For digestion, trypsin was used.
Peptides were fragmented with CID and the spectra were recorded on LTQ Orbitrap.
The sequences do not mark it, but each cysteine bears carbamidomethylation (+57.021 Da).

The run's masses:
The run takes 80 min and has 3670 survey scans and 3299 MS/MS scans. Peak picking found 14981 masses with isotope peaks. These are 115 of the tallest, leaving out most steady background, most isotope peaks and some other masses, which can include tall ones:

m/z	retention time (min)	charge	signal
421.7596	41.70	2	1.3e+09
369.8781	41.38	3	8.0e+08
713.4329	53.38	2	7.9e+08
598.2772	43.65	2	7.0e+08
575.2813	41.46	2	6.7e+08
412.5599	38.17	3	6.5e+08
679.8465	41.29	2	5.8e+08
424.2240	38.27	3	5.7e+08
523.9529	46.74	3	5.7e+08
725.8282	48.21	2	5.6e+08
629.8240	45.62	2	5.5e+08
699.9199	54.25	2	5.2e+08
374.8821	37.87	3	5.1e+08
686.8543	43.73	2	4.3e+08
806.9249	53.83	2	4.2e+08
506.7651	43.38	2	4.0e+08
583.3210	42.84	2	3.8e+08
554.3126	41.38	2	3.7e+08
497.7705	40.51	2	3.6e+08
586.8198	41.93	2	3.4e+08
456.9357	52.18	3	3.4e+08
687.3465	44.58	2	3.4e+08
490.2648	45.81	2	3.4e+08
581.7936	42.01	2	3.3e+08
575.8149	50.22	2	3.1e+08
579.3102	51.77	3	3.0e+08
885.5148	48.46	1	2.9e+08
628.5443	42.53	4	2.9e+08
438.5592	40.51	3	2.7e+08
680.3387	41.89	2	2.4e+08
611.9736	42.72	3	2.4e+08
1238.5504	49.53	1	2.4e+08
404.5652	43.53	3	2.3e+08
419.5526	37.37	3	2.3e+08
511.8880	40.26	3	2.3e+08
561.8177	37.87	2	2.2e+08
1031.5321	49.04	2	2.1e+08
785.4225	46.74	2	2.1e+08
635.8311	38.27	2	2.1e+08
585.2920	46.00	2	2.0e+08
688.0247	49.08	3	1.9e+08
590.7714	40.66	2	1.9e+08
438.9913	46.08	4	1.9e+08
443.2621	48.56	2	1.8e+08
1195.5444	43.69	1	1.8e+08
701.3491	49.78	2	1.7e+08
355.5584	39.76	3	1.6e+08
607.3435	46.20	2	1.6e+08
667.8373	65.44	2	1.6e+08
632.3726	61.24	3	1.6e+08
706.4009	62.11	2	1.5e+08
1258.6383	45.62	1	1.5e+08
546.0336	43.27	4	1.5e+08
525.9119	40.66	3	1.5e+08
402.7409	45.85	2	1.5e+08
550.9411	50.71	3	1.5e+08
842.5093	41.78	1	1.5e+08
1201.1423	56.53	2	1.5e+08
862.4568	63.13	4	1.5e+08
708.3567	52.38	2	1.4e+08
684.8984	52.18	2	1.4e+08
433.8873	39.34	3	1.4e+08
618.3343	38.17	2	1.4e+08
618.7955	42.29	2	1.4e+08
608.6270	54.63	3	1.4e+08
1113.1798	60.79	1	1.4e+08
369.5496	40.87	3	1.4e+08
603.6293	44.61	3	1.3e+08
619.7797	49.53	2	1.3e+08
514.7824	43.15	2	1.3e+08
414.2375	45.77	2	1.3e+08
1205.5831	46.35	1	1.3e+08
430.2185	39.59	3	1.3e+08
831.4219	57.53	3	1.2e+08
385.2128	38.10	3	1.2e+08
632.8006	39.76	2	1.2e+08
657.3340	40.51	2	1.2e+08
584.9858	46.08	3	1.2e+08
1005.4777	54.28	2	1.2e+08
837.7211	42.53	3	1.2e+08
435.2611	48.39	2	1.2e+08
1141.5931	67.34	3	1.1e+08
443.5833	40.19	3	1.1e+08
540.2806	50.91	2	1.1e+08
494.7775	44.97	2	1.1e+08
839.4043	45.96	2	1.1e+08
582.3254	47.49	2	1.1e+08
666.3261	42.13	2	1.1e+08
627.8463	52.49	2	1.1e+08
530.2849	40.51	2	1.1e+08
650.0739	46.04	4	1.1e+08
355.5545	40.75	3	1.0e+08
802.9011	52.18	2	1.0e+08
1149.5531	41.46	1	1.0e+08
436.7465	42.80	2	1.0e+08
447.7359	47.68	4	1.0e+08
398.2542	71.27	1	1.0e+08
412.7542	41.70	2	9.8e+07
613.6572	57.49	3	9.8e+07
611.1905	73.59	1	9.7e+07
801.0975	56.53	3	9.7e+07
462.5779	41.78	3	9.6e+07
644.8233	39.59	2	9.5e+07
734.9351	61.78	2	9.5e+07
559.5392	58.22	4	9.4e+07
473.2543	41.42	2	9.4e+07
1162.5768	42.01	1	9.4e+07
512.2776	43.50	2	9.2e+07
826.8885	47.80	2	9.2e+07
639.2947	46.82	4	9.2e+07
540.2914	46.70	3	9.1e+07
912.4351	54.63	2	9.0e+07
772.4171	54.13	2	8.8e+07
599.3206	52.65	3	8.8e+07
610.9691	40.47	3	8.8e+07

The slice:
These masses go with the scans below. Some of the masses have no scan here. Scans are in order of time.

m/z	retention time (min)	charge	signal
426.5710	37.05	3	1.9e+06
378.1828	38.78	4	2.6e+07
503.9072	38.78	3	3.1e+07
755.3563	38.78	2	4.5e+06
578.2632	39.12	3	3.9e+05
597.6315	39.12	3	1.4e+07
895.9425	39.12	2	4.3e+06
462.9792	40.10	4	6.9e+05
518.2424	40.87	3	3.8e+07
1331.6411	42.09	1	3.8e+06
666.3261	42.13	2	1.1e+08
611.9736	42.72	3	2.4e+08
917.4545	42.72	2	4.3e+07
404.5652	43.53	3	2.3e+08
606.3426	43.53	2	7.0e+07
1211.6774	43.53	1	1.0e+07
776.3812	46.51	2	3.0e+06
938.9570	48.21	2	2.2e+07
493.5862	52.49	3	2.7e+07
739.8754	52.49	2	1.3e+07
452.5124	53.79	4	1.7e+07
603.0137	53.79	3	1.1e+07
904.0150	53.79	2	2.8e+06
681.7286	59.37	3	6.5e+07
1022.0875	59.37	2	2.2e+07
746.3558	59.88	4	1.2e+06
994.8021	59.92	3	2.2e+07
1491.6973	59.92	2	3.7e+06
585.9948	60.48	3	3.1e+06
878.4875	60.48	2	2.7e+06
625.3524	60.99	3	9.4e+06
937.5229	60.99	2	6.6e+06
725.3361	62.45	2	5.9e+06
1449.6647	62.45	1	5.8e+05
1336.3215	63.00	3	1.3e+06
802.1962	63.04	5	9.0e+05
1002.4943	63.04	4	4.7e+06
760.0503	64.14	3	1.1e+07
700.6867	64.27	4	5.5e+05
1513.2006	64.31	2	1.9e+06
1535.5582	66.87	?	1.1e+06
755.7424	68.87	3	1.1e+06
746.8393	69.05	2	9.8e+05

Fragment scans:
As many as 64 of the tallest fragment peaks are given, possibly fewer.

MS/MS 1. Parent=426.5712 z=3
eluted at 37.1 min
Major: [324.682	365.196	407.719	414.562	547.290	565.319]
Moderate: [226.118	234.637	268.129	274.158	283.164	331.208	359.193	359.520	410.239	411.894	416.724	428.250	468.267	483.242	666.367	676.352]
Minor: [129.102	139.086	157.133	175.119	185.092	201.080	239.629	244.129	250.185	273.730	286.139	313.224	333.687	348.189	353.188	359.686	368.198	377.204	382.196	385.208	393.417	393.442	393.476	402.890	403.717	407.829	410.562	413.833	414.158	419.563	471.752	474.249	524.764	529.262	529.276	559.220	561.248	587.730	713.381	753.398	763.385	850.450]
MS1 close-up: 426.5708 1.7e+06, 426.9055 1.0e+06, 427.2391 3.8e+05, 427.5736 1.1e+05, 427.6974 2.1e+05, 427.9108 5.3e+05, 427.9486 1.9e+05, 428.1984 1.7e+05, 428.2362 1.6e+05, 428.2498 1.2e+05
Putative IDs:
* AIKDPSTPHGVR, probability 0.99
Marked peaks: 157.133 [a2]; 175.119 [y1]; 185.092 [int(PS)]; 234.637 [y4++]; 244.129 [int(KD)]; 268.129 [int(PST-H2O)]; 283.164 [y5++]; 286.139 [int(PST)]; 313.224 [b3]; 324.682 [y6-H2O++]; 331.208 [y3]; 333.687 [y6++]; 348.189 [b7-H2O++]; 365.196 [y10+++]; 368.198 [y7-H2O++]; 377.204 [y7++]; 402.890 [y11+++]; 410.239 [b4-H2O]; 416.724 [y8-H2O++]; 428.250 [b4]; 468.267 [y4]; 474.249 [b9++]; 483.242 [y9++]; 547.290 [y10++]; 565.319 [y5]; 666.367 [y6]; 713.381 [b7]; 753.398 [y7]; 850.450 [y8]

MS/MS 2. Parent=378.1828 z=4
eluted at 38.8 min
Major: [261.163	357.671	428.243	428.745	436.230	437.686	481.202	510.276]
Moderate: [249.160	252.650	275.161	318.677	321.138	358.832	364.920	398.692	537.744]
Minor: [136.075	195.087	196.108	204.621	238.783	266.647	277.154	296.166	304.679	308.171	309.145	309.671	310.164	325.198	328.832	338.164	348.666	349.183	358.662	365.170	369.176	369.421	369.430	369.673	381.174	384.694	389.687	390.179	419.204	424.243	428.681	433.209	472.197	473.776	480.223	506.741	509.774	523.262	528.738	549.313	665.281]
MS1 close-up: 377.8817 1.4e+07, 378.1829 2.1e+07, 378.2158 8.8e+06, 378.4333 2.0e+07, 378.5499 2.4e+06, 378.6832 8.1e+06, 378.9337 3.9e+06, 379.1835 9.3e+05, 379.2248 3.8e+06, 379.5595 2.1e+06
Putative IDs:
* GHLQISCPHMSSR, probability 0.99
Marked peaks: 195.087 [b2]; 238.783 [y6+++]; 266.647 [b5-NH3++]; 275.161 [b5++]; 308.171 [b3]; 309.145 [y5++]; 309.671 [b6-H2O++]; 310.164 [b6-NH3++]; 318.677 [b6++]; 321.138 [y8+++]; 348.666 [y6-H2O++]; 349.183 [y3]; 357.671 [y6++]; 358.832 [y9+++]; 389.687 [b7-H2O++]; 390.179 [b7-NH3++]; 398.692 [b7++]; 419.204 [b4-NH3]; 428.681 [y7-H2O++]; 436.230 [b4]; 437.686 [y7++]; 472.197 [y8-H2O++]; 480.223 [y4]; 481.202 [y8++]; 506.741 [b9-H2O++]; 528.738 [y9-H2O++]; 537.744 [y9++]; 549.313 [b5]

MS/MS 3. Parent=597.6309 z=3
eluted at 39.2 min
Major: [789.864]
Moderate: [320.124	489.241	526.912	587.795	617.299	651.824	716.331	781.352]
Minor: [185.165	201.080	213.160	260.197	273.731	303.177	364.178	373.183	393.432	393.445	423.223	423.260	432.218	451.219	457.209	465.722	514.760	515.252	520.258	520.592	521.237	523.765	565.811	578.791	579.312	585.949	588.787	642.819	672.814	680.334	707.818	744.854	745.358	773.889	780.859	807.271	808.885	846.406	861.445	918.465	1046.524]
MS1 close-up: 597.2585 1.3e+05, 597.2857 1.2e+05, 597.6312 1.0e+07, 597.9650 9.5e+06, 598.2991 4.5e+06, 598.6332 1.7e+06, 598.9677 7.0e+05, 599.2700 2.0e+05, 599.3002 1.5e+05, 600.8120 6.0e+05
Putative IDs:
* VLFSREEGQQQGEQR, probability 0.99
Marked peaks: 185.165 [a2]; 213.160 [b2]; 303.177 [y2]; 364.178 [y6-H2O++]; 373.183 [y6++]; 432.218 [y3]; 451.219 [b8-NH3++]; 457.209 [y8-NH3++]; 465.722 [y8++]; 489.241 [y4]; 514.760 [b9-H2O++]; 515.252 [b9-NH3++]; 521.237 [y9-H2O++]; 523.765 [b9++]; 526.912 [y13+++]; 578.791 [b10-H2O++]; 587.795 [b10++]; 617.299 [y5]; 642.819 [b11-H2O++]; 651.824 [b11++]; 672.814 [y11++]; 680.334 [b12++]; 707.818 [y12-NH3++]; 716.331 [y12++]; 744.854 [b13++]; 745.358 [y6]; 780.859 [y13-H2O++]; 781.352 [y13-NH3++]; 789.864 [y13++]; 808.885 [b14++]; 846.406 [y14++]; 861.445 [b7]; 918.465 [b8]; 1046.524 [b9]

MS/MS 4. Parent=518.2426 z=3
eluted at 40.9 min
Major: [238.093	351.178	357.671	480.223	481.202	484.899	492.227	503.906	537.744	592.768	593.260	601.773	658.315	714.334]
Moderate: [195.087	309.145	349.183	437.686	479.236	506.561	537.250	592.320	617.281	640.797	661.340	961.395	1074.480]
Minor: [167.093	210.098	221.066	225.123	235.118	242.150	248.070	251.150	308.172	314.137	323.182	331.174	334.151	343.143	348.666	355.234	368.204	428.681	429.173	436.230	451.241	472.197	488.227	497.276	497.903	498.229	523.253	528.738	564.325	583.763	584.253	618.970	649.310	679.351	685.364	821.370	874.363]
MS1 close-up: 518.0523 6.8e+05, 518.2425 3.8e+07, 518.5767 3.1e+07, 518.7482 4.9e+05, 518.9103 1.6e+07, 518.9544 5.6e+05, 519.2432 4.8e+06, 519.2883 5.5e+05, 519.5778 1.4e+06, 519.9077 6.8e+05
Compared with scan 2, this peptide measures about 43.00 Da heavier. The peaks in common include scan 2's y3, y4, y5++, y6++, y7++, y8++ and y9++. Moved by the same mass: scan 2's b2 to 238.093, b3 to 351.178, b4 to 479.236, b5 to 592.320.
Putative IDs:
* (+43.01)-GHLQISCPHMSSR, probability 0.70
Marked peaks: 210.098 [a2]; 235.118 [int(PH)]; 238.093 [b2]; 242.150 [int(LQ)]; 248.070 [int(SC)]; 251.150 [int(HL)]; 309.145 [y5++]; 323.182 [a3]; 331.174 [y3-H2O]; 348.666 [y6-H2O++]; 349.183 [y3]; 351.178 [b3]; 355.234 [int(LQI)]; 357.671 [y6++]; 428.681 [y7-H2O++]; 429.173 [y7-NH3++]; 437.686 [y7++]; 451.241 [a4]; 472.197 [y8-H2O++]; 479.236 [b4]; 480.223 [y4]; 481.202 [y8++]; 484.899 [y12+++]; 528.738 [b9-NH3++]; 537.250 [b9++]; 537.744 [y9++]; 564.325 [a5]; 592.320 [b5]; 592.768 [y10-H2O++]; 593.260 [y10-NH3++]; 601.773 [y10++]; 617.281 [y5]; 649.310 [y11-H2O++]; 658.315 [y11++]; 661.340 [b6-H2O]; 679.351 [b6]; 714.334 [y6]; 821.370 [b7-H2O]; 874.363 [y7]; 961.395 [y8]; 1074.480 [y9]

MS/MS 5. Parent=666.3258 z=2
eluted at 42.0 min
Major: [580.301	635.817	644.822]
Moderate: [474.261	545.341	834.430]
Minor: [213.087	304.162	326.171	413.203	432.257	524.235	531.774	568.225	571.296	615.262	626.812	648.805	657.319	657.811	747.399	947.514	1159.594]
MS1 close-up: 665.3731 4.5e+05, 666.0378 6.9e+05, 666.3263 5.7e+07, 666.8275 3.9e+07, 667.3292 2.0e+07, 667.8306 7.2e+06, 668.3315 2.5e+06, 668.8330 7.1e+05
Putative IDs:
* (+43.01)-EPDLSSDIKER, probability 0.85
Marked peaks: 213.087 [int(PD)]; 304.162 [y2]; 326.171 [int(PDL)]; 413.203 [int(PDLS)]; 432.257 [y3]; 474.261 [y8++]; 531.774 [y9++]; 545.341 [y4]; 571.296 [y10-H2O++]; 580.301 [y10++]; 615.262 [int(PDLSSD)]; 657.319 [p-H2O++]; 657.811 [p-NH3++]; 747.399 [y6]; 834.430 [y7]; 947.514 [y8]; 1159.594 [y10]

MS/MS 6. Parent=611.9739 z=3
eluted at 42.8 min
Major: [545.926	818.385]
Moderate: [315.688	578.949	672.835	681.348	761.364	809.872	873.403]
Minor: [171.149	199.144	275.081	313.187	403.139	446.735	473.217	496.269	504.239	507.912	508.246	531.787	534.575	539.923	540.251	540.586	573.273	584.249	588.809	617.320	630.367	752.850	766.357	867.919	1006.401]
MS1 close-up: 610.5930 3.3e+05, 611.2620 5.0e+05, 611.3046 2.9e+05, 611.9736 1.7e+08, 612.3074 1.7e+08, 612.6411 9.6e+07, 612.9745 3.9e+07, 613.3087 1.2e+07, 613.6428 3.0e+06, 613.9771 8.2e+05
Putative IDs:
* VVNCQGNAVFDGELRR, probability 0.99
Marked peaks: 171.149 [a2]; 199.144 [b2]; 275.081 [int(NC)]; 313.187 [b3]; 315.688 [y5++]; 403.139 [int(NCQ)]; 446.735 [y7++]; 473.217 [b4]; 496.269 [y8++]; 507.912 [y13+++]; 508.246 [y13+++ M+1]; 531.787 [y9++]; 545.926 [y14+++]; 578.949 [y15+++]; 584.249 [b5-NH3]; 588.809 [y10++]; 617.320 [y11++]; 630.367 [y5]; 672.835 [y12-NH3++]; 681.348 [y12++]; 752.850 [y13-NH3++]; 761.364 [y13++]; 809.872 [y14-NH3++]; 818.385 [y14++]; 867.919 [y15++]

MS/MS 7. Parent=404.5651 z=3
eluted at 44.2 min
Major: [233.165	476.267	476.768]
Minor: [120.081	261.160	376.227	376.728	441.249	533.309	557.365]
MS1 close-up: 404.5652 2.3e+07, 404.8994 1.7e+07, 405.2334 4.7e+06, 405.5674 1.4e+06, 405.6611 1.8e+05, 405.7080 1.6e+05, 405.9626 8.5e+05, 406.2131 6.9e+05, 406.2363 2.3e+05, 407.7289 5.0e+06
Putative IDs:
* FIAEGHPLSLK, probability 0.90
Marked peaks: 120.081 [imm. F]; 233.165 [a2]; 261.160 [b2]; 376.227 [y7++]; 476.267 [y9++]; 557.365 [y5]

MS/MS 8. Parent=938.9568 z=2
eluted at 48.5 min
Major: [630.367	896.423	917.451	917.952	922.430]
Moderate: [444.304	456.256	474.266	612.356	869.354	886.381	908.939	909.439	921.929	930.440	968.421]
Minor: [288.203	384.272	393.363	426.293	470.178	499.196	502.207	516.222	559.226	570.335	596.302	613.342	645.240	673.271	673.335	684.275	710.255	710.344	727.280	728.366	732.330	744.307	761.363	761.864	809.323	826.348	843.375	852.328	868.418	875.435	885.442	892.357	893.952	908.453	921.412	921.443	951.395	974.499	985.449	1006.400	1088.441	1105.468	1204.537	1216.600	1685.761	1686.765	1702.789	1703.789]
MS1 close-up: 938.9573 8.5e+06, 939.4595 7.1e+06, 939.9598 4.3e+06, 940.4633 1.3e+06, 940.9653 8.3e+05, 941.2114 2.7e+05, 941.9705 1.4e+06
Putative IDs: no confident match

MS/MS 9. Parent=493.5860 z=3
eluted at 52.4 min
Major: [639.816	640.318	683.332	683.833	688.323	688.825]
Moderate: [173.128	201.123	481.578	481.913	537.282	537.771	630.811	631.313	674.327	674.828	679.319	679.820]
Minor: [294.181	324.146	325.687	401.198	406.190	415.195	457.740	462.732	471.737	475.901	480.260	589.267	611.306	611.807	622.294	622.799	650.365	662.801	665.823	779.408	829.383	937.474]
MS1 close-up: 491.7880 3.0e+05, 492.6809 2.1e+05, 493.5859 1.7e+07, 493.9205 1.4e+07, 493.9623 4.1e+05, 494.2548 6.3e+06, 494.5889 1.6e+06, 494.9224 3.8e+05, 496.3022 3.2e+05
Putative IDs:
* LSGFHGTELGWFK, probability 0.99
Marked peaks: 173.128 [a2]; 201.123 [b2]; 294.181 [y2]; 325.687 [y5++]; 406.190 [b8-H2O++]; 415.195 [b8++]; 462.732 [b9-H2O++]; 471.737 [b9++]; 480.260 [y3]; 537.282 [y4]; 537.771 [y9++]; 611.306 [y10++]; 611.807 [y10++ M+1]; 630.811 [y11-H2O++]; 631.313 [y11-H2O++ M+1]; 639.816 [y11++]; 640.318 [y11++ M+1]; 650.365 [y5]; 674.327 [y12-H2O++]; 674.828 [y12-H2O++ M+1]; 683.332 [y12++]; 683.833 [y12++ M+1]; 779.408 [y6]; 829.383 [b8]; 937.474 [y8]

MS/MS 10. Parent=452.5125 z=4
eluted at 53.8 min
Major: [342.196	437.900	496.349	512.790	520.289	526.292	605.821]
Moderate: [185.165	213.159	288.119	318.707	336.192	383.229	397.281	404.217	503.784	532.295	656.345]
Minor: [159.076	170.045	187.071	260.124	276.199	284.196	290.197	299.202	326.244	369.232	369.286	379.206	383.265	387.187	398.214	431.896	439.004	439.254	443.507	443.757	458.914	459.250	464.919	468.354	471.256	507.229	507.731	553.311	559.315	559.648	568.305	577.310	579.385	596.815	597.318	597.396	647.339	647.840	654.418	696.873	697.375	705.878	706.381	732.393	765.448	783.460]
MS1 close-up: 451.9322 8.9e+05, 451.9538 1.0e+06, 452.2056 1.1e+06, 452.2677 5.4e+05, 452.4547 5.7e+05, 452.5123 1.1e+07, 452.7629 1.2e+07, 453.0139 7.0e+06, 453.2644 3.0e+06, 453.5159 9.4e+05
Putative IDs:
* LVLAVTGEPFLVHFHK, probability 0.99
Marked peaks: 159.076 [int(TG)]; 185.165 [a2]; 187.071 [int(GE)]; 213.159 [b2]; 284.196 [int(VLA)]; 288.119 [int(TGE)]; 326.244 [b3]; 342.196 [y8+++]; 369.286 [a4]; 383.265 [int(VLAV)]; 387.187 [int(VTGE)]; 397.281 [b4]; 404.217 [y10+++]; 437.900 [y11+++]; 468.354 [a5]; 496.349 [b5]; 512.790 [y8++]; 532.295 [y14+++]; 577.310 [y9++]; 579.385 [b6-H2O]; 596.815 [y10-H2O++]; 597.318 [y10-H2O++ M+1]; 597.396 [b6]; 605.821 [y10++]; 647.339 [y11-H2O++]; 647.840 [y11-H2O++ M+1]; 654.418 [b7]; 656.345 [y11++]; 696.873 [y12-H2O++]; 697.375 [y12-H2O++ M+1]; 705.878 [y12++]; 706.381 [y12++ M+1]; 732.393 [y13-H2O++]; 765.448 [b8-H2O]; 783.460 [b8]

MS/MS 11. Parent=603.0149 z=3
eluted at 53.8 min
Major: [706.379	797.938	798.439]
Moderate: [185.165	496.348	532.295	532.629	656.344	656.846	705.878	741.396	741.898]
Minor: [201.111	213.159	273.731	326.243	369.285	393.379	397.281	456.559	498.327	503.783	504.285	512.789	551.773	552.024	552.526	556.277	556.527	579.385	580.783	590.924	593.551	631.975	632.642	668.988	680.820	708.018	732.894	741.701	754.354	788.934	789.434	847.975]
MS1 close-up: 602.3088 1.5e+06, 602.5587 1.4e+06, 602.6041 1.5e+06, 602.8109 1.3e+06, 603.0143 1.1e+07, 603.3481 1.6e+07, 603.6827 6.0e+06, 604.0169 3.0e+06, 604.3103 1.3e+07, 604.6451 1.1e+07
Same neutral mass as scan 10, in a different charge state and at about the same time. The peaks in common include scan 10's b2, b3, b4, b5, y8++, y11++, y12++ and y14+++.
Putative IDs:
* LVLAVTGEPFLVHFHK, probability 0.90
Marked peaks: 185.165 [a2]; 213.159 [b2]; 326.243 [b3]; 369.285 [a4]; 397.281 [b4]; 496.348 [b5]; 512.789 [y8++]; 532.295 [y14+++]; 532.629 [y14+++ M+1]; 579.385 [b6-H2O]; 656.344 [y11++]; 656.846 [y11++ M+1]; 705.878 [y12++]; 706.379 [y12++ M+1]; 741.396 [y13++]; 741.898 [y13++ M+1]; 788.934 [y14-H2O++]; 789.434 [y14-H2O++ M+1]; 797.938 [y14++]; 798.439 [y14++ M+1]

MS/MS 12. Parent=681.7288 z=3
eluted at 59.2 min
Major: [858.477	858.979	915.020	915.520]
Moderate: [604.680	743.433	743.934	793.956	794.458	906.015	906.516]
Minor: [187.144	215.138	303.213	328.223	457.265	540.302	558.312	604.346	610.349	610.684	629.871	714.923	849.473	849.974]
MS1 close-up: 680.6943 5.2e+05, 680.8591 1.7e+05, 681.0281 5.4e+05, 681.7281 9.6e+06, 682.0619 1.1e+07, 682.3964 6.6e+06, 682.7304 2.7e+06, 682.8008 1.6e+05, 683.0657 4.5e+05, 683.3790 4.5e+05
Putative IDs:
* TLLETGGISVLTLDVLDKR, probability 0.90
Marked peaks: 187.144 [a2]; 215.138 [b2]; 303.213 [y2]; 328.223 [b3]; 457.265 [b4]; 540.302 [b5-H2O]; 558.312 [b5]; 610.349 [y17+++]; 610.684 [y17+++ M+1]; 629.871 [y11++]; 714.923 [y13++]; 743.433 [y14++]; 743.934 [y14++ M+1]; 793.956 [y15++]; 794.458 [y15++ M+1]; 849.473 [y16-H2O++]; 849.974 [y16-H2O++ M+1]; 858.477 [y16++]; 858.979 [y16++ M+1]; 906.015 [y17-H2O++]; 906.516 [y17-H2O++ M+1]; 915.020 [y17++]; 915.520 [y17++ M+1]

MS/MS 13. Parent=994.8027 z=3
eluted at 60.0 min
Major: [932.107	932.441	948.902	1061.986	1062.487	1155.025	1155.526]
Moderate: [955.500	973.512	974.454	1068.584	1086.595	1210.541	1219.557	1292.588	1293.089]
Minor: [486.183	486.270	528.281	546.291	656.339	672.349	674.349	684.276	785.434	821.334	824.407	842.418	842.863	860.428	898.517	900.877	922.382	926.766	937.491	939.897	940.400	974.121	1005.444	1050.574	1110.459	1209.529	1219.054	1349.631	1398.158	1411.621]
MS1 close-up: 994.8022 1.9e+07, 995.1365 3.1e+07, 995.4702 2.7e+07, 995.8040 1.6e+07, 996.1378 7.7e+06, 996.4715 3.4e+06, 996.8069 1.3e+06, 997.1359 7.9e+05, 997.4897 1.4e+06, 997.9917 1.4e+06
Putative IDs:
* TSPIFQWLIPDSADTTVTSTHCAYDR, probability 0.99
Marked peaks: 486.183 [int(PDSAD)]; 486.270 [int(PIFQ)]; 528.281 [b5-H2O]; 546.291 [b5]; 656.339 [b6-H2O]; 672.349 [int(PIFQW)]; 674.349 [b6]; 684.276 [y5]; 785.434 [int(PIFQWL)]; 821.334 [y6]; 842.418 [b7-H2O]; 842.863 [y15++]; 860.428 [b7]; 922.382 [y7]; 932.107 [y24+++]; 932.441 [y24+++ M+1]; 939.897 [y17-H2O++]; 940.400 [y17-H2O++ M+1]; 948.902 [y17++]; 955.500 [b8-H2O]; 973.512 [b8]; 1005.444 [y18++]; 1061.986 [y19++]; 1062.487 [y19++ M+1]; 1068.584 [b9-H2O]; 1086.595 [b9]; 1110.459 [y9]; 1155.025 [y20++]; 1155.526 [y20++ M+1]; 1209.529 [y10]; 1210.541 [y21-NH3++]; 1219.054 [y21++]; 1219.557 [y21++ M+1]; 1292.588 [y22++]; 1293.089 [y22++ M+1]; 1411.621 [y12]

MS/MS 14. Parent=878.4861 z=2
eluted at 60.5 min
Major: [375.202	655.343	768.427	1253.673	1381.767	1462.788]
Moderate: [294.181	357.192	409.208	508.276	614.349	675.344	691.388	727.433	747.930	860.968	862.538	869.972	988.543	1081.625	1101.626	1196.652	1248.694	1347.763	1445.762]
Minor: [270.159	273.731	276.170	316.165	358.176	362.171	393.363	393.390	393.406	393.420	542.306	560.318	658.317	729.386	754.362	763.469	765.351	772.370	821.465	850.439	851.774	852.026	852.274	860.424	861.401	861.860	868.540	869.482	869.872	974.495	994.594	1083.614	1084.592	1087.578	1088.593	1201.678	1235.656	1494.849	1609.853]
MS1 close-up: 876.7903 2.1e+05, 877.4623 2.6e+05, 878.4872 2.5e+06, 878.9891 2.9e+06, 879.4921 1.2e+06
Putative IDs:
* NFLKGDSLIIFVDFK, probability 0.99
Marked peaks: 276.170 [y2-H2O]; 294.181 [y2]; 357.192 [b3-H2O]; 358.176 [b3-NH3]; 362.171 [int(FVD)]; 375.202 [b3]; 409.208 [y3]; 508.276 [y4]; 542.306 [b5-H2O]; 560.318 [b5]; 655.343 [y5]; 658.317 [b6-NH3]; 675.344 [b6]; 691.388 [y12++]; 747.930 [y13++]; 768.427 [y6]; 821.465 [y14++]; 869.482 [p-H2O++]; 869.972 [p-NH3++]; 988.543 [b9]; 994.594 [y8]; 1081.625 [y9]; 1083.614 [b10-H2O]; 1084.592 [b10-NH3]; 1101.626 [b10]; 1196.652 [y10]; 1235.656 [y11-H2O]; 1248.694 [b11]; 1253.673 [y11]; 1347.763 [b12]; 1381.767 [y12]; 1445.762 [b13-NH3]; 1462.788 [b13]; 1494.849 [y13]; 1609.853 [b14]

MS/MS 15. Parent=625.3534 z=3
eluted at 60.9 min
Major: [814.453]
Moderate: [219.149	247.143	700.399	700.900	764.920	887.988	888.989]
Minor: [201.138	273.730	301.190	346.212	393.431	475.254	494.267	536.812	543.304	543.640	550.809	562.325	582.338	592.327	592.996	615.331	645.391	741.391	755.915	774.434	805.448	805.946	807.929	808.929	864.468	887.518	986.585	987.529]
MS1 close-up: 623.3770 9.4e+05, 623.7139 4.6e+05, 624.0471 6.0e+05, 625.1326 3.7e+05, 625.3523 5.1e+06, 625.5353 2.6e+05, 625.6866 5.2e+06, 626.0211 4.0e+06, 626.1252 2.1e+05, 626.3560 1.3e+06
Putative IDs:
* VFVEYIHVLENSLALK, probability 0.99
Marked peaks: 219.149 [a2]; 247.143 [b2]; 346.212 [b3]; 475.254 [b4]; 494.267 [b8++]; 543.304 [y14+++]; 543.640 [y14+++ M+1]; 550.809 [b9++]; 562.325 [y10++]; 592.327 [y15+++]; 615.331 [b10++]; 645.391 [y6]; 700.399 [y12++]; 700.900 [y12++ M+1]; 755.915 [y13-H2O++]; 764.920 [y13++]; 774.434 [y7]; 805.448 [y14-H2O++]; 805.946 [y14-NH3++]; 807.929 [b14++]; 814.453 [y14++]; 864.468 [b15++]; 887.518 [y8]; 887.988 [y15++]; 986.585 [y9]; 987.529 [b8]

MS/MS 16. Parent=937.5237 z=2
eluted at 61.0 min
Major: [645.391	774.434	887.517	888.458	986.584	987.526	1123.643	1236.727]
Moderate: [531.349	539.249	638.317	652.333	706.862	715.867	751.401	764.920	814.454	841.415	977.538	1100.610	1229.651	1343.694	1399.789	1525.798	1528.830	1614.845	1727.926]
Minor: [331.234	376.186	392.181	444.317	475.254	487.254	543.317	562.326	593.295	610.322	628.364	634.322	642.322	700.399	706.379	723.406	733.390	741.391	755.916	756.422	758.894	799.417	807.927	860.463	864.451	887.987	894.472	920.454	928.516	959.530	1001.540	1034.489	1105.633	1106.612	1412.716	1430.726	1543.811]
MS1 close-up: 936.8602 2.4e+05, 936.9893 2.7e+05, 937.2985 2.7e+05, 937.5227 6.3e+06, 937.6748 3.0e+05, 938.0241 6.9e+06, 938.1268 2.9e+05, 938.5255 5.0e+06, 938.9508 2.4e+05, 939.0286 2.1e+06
The same neutral mass as scan 15, at another charge and at about the same time. Shared peaks include scan 15's y7, y8, y9, y10++, y12++, y13++, y14++ and y15++.
Putative IDs:
* VFVEYIHVLENSLALK, probability 0.99
Marked peaks: 331.234 [y3]; 376.186 [int(FVE)]; 392.181 [int(VEY)]; 444.317 [y4]; 475.254 [b4]; 531.349 [y5]; 539.249 [int(FVEY)]; 562.326 [y10++]; 610.322 [a5]; 628.364 [y6-NH3]; 638.317 [b5]; 645.391 [y6]; 700.399 [y12++]; 706.862 [b12-H2O++]; 715.867 [b12++]; 723.406 [a6]; 733.390 [b6-H2O]; 751.401 [b6]; 755.916 [y13-H2O++]; 756.422 [y7-H2O]; 764.920 [y13++]; 774.434 [y7]; 799.417 [b14-NH3++]; 807.927 [b14++]; 814.454 [y14++]; 860.463 [a7]; 887.517 [y8]; 887.987 [y15++]; 888.458 [b7]; 928.516 [p-H2O++]; 959.530 [a8]; 986.584 [y9]; 987.526 [b8]; 1100.610 [b9]; 1105.633 [y10-H2O]; 1106.612 [y10-NH3]; 1123.643 [y10]; 1229.651 [b10]; 1236.727 [y11]; 1343.694 [b11]; 1399.789 [y12]; 1412.716 [b12-H2O]; 1430.726 [b12]; 1525.798 [b13-H2O]; 1528.830 [y13]; 1543.811 [b13]; 1614.845 [b14]; 1727.926 [b15]

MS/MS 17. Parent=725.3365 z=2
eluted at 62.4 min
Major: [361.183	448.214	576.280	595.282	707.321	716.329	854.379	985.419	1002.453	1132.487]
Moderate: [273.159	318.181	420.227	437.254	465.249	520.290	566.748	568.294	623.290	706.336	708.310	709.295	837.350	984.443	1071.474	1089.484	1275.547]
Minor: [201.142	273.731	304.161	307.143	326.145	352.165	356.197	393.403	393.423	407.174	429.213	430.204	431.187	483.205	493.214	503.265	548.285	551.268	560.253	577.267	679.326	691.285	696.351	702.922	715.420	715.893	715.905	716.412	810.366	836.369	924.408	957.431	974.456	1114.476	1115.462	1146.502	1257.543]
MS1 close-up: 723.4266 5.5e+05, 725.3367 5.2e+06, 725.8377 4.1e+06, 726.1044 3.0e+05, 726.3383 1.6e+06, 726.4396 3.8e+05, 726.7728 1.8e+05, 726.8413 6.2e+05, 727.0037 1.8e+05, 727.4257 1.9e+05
Putative IDs:
* FGIFMQMFSGER, probability 0.99
Marked peaks: 304.161 [y2]; 318.181 [b3]; 361.183 [y3]; 407.174 [int(FMQ)]; 430.204 [y4-H2O]; 431.187 [y4-NH3]; 437.254 [a4]; 448.214 [y4]; 465.249 [b4]; 493.214 [y8++]; 566.748 [y9++]; 577.267 [y5-H2O]; 595.282 [y5]; 623.290 [y10++]; 706.336 [b6-H2O]; 707.321 [b6-NH3]; 708.310 [y6-H2O]; 709.295 [y6-NH3]; 716.329 [p-H2O++]; 836.369 [y7-H2O]; 837.350 [y7-NH3]; 854.379 [y7]; 974.456 [a8]; 984.443 [b8-H2O]; 985.419 [y8]; 1002.453 [b8]; 1071.474 [b9-H2O]; 1089.484 [b9]; 1114.476 [y9-H2O]; 1115.462 [y9-NH3]; 1132.487 [y9]; 1146.502 [b10]; 1257.543 [b11-H2O]; 1275.547 [b11]

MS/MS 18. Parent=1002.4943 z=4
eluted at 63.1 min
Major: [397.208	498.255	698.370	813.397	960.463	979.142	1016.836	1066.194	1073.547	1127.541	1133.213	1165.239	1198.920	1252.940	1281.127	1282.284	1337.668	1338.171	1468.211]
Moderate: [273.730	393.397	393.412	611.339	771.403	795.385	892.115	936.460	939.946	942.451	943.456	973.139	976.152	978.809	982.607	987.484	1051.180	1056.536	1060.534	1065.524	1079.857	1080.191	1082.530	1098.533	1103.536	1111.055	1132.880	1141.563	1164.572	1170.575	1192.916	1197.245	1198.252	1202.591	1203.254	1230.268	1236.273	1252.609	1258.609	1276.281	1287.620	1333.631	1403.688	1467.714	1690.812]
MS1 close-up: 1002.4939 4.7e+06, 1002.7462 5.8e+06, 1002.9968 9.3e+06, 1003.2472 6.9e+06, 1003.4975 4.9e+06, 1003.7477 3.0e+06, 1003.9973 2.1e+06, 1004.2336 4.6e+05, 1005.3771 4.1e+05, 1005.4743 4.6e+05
Putative IDs:
* VMAVDALASSHPLSSPADEIKTPDQIMELFDSITYSK, probability 0.99
Marked peaks: 397.208 [y3]; 498.255 [y4]; 611.339 [y5]; 698.370 [y6]; 771.403 [b8]; 795.385 [y7-H2O]; 813.397 [y7]; 892.115 [b26+++]; 939.946 [b19++]; 942.451 [y8-H2O]; 960.463 [y8]; 978.809 [b28+++]; 979.142 [b28+++ M+1]; 987.484 [b20-H2O++]; 1060.534 [b21++]; 1065.524 [b30+++]; 1073.547 [y9]; 1082.530 [b11]; 1111.055 [b22++]; 1132.880 [b32+++]; 1133.213 [b32+++ M+1]; 1164.572 [y32+++]; 1170.575 [b33+++]; 1202.591 [y10]; 1258.609 [b35+++]; 1281.127 [b25++]; 1287.620 [b36+++]; 1333.631 [y11]; 1337.668 [b26++]; 1338.171 [b26++ M+1]; 1467.714 [b28++]; 1468.211 [b28++ M+1]

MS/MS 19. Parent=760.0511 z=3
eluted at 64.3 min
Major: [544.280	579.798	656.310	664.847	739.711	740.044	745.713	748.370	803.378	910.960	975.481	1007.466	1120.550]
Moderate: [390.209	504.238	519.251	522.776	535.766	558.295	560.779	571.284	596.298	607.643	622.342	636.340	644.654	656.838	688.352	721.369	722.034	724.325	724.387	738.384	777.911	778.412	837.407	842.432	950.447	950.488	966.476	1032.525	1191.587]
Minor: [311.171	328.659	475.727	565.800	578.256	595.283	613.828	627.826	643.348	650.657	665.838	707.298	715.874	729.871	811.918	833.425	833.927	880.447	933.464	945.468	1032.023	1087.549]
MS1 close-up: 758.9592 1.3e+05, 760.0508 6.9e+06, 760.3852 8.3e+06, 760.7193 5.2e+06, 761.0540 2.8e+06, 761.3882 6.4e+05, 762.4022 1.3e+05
Putative IDs:
* (+43.01)-ATIEHEILHALGFFHEQSR, probability 0.50
Marked peaks: 311.171 [b3-H2O]; 328.659 [y5++]; 390.209 [y3]; 475.727 [y7++]; 504.238 [y8++]; 519.251 [y4]; 544.280 [b9++]; 560.779 [y9++]; 579.798 [b10++]; 595.283 [b5]; 596.298 [y10++]; 636.340 [b11++]; 650.657 [y16+++]; 656.310 [y5]; 664.847 [b12++]; 688.352 [y17+++]; 721.369 [y12++]; 722.034 [y18+++]; 724.325 [b6]; 738.384 [b13++]; 777.911 [y13++]; 778.412 [y13++ M+1]; 803.378 [y6]; 811.918 [b14++]; 833.425 [y14-H2O++]; 833.927 [y14-H2O++ M+1]; 837.407 [b7]; 842.432 [y14++]; 880.447 [b15++]; 910.960 [y15++]; 950.447 [y7]; 950.488 [b8]; 966.476 [y16-H2O++]; 975.481 [y16++]; 1007.466 [y8]; 1032.023 [y17++]; 1032.525 [y17++ M+1]; 1087.549 [b9]; 1120.550 [y9]; 1191.587 [y10]

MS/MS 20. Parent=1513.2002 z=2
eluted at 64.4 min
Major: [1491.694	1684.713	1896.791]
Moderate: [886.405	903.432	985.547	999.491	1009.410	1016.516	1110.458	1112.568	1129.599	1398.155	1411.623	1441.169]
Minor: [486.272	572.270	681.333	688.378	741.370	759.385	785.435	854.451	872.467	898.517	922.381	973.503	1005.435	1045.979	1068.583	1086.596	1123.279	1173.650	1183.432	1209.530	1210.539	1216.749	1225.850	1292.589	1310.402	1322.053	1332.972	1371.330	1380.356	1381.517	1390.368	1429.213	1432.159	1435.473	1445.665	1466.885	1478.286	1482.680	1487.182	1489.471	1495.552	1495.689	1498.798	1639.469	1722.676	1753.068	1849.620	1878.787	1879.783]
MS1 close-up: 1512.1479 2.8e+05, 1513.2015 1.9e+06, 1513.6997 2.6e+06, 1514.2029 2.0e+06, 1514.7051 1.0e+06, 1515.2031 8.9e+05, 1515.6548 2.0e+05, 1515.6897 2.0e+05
Putative IDs:
* (+43.01)-TSPIFQWLIPDSADTTVTSTHCAYDR, probability 0.35
Marked peaks: 486.272 [int(PIFQ)]; 785.435 [int(PIFQWL)]; 886.405 [b7-NH3]; 903.432 [b7]; 922.381 [y7]; 999.491 [b8-NH3]; 1005.435 [y18++]; 1009.410 [y8]; 1016.516 [b8]; 1110.458 [y9]; 1112.568 [b9-NH3]; 1129.599 [b9]; 1209.530 [y10]; 1210.539 [y21-NH3++]; 1292.589 [y22++]; 1411.623 [y12]; 1432.159 [y25-H2O++]; 1441.169 [y25++]; 1684.713 [y15]; 1878.787 [y17-H2O]; 1879.783 [y17-NH3]; 1896.791 [y17]

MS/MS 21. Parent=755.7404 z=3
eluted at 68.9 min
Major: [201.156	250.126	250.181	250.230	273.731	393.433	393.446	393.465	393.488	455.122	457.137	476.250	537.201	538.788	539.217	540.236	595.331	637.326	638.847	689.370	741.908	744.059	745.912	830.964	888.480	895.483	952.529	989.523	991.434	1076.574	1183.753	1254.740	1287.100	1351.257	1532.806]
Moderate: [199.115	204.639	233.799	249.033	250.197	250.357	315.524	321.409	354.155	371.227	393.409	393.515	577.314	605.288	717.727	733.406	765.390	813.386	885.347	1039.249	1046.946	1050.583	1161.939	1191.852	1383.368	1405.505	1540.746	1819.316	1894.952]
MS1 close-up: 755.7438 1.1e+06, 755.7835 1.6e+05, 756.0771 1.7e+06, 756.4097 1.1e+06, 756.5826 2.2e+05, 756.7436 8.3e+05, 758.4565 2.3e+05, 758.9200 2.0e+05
Putative IDs:
* (+43.01)-ATFLEGIITSLPTLGAGQSAFK, probability 0.25
Marked peaks: 476.250 [b4]; 538.788 [y11++]; 595.331 [y12++]; 605.288 [b5]; 637.326 [y6]; 638.847 [y13++]; 689.370 [y14++]; 717.727 [y21+++]; 745.912 [y15++]; 765.390 [y8]; 830.964 [y17++]; 888.480 [b8]; 895.483 [y18++]; 989.523 [b9]

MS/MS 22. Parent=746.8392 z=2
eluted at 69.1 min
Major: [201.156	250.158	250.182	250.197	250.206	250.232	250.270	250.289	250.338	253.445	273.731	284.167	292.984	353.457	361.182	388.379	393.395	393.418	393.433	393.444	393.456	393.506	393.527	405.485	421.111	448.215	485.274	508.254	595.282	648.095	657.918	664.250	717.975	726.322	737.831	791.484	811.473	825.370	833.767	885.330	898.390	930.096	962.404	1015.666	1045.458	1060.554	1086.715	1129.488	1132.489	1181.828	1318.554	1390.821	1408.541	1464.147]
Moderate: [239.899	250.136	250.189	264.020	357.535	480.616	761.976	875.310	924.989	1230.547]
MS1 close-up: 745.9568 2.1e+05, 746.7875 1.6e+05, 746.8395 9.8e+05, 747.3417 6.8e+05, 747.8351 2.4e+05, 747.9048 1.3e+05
Against scan 17, this peptide measures about 43.01 Da heavier. Recurring here: scan 17's y4 and y5. Moved by the same mass: that scan's b3 to 361.182, b4 to 508.254, b8 to 1045.458, b9 to 1132.489, b11 to 1318.554.
Putative IDs:
* (+43.01)-FGIFMQMFSGER, probability 0.85
Marked peaks: 361.182 [b3]; 448.215 [y4]; 508.254 [b4]; 595.282 [y5]; 726.322 [y6]; 737.831 [p-H2O++]; 898.390 [b7]; 1045.458 [b8]; 1132.489 [b9]; 1318.554 [b11]

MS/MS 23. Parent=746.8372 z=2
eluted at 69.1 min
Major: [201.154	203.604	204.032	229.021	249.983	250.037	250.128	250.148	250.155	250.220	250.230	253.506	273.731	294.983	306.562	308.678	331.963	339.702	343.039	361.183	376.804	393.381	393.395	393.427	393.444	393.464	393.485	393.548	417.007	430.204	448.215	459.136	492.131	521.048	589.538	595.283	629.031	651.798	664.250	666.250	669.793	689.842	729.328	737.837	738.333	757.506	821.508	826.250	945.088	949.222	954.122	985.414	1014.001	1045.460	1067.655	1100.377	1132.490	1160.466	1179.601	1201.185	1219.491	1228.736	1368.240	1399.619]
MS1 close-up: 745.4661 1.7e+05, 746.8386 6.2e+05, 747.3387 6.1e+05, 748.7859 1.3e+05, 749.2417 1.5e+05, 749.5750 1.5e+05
The same precursor as scan 22 and at about the same time. Recurring here: that scan's b3, b8, b9, y4 and y5.
Putative IDs:
* (+43.01)-FGIFMQMFSGER, probability 0.80
Marked peaks: 361.183 [b3]; 430.204 [y4-H2O]; 448.215 [y4]; 595.283 [y5]; 651.798 [y11++]; 737.837 [p-H2O++]; 738.333 [p-NH3++]; 985.414 [y8]; 1045.460 [b8]; 1132.490 [b9]

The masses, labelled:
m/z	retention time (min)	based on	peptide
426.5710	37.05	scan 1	AIKDPSTPHGVR
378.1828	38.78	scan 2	GHLQISCPHMSSR
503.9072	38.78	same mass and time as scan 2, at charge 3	GHLQISCPHMSSR
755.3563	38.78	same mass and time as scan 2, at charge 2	GHLQISCPHMSSR
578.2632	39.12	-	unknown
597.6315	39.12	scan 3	VLFSREEGQQQGEQR
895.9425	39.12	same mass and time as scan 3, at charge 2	VLFSREEGQQQGEQR
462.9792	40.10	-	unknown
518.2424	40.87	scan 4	(+43.01)-GHLQISCPHMSSR (uncertain)
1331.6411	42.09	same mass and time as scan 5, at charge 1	(+43.01)-EPDLSSDIKER
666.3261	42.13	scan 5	(+43.01)-EPDLSSDIKER
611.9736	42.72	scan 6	VVNCQGNAVFDGELRR
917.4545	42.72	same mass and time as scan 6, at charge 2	VVNCQGNAVFDGELRR
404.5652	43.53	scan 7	FIAEGHPLSLK
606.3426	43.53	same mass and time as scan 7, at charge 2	FIAEGHPLSLK
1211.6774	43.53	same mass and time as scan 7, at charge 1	FIAEGHPLSLK
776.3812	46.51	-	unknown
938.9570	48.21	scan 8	unknown
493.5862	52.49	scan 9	LSGFHGTELGWFK
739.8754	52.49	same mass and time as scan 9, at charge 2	LSGFHGTELGWFK
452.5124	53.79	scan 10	LVLAVTGEPFLVHFHK
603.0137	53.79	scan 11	LVLAVTGEPFLVHFHK
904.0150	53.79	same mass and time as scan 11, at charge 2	LVLAVTGEPFLVHFHK
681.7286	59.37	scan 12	TLLETGGISVLTLDVLDKR
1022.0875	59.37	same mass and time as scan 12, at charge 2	TLLETGGISVLTLDVLDKR
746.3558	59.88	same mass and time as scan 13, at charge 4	TSPIFQWLIPDSADTTVTSTHCAYDR
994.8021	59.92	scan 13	TSPIFQWLIPDSADTTVTSTHCAYDR
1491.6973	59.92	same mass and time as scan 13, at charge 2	TSPIFQWLIPDSADTTVTSTHCAYDR
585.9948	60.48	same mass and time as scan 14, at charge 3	NFLKGDSLIIFVDFK
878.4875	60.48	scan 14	NFLKGDSLIIFVDFK
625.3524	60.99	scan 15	VFVEYIHVLENSLALK
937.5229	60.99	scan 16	VFVEYIHVLENSLALK
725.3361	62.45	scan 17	FGIFMQMFSGER
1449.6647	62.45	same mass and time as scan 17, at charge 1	FGIFMQMFSGER
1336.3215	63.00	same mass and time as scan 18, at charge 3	VMAVDALASSHPLSSPADEIKTPDQIMELFDSITYSK
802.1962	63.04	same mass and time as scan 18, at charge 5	VMAVDALASSHPLSSPADEIKTPDQIMELFDSITYSK
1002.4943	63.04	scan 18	VMAVDALASSHPLSSPADEIKTPDQIMELFDSITYSK
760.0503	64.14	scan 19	(+43.01)-ATIEHEILHALGFFHEQSR (uncertain)
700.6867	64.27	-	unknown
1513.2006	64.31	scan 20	(+43.01)-TSPIFQWLIPDSADTTVTSTHCAYDR (only a guess)
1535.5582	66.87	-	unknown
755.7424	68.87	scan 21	(+43.01)-ATFLEGIITSLPTLGAGQSAFK (only a guess)
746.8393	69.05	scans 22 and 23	(+43.01)-FGIFMQMFSGER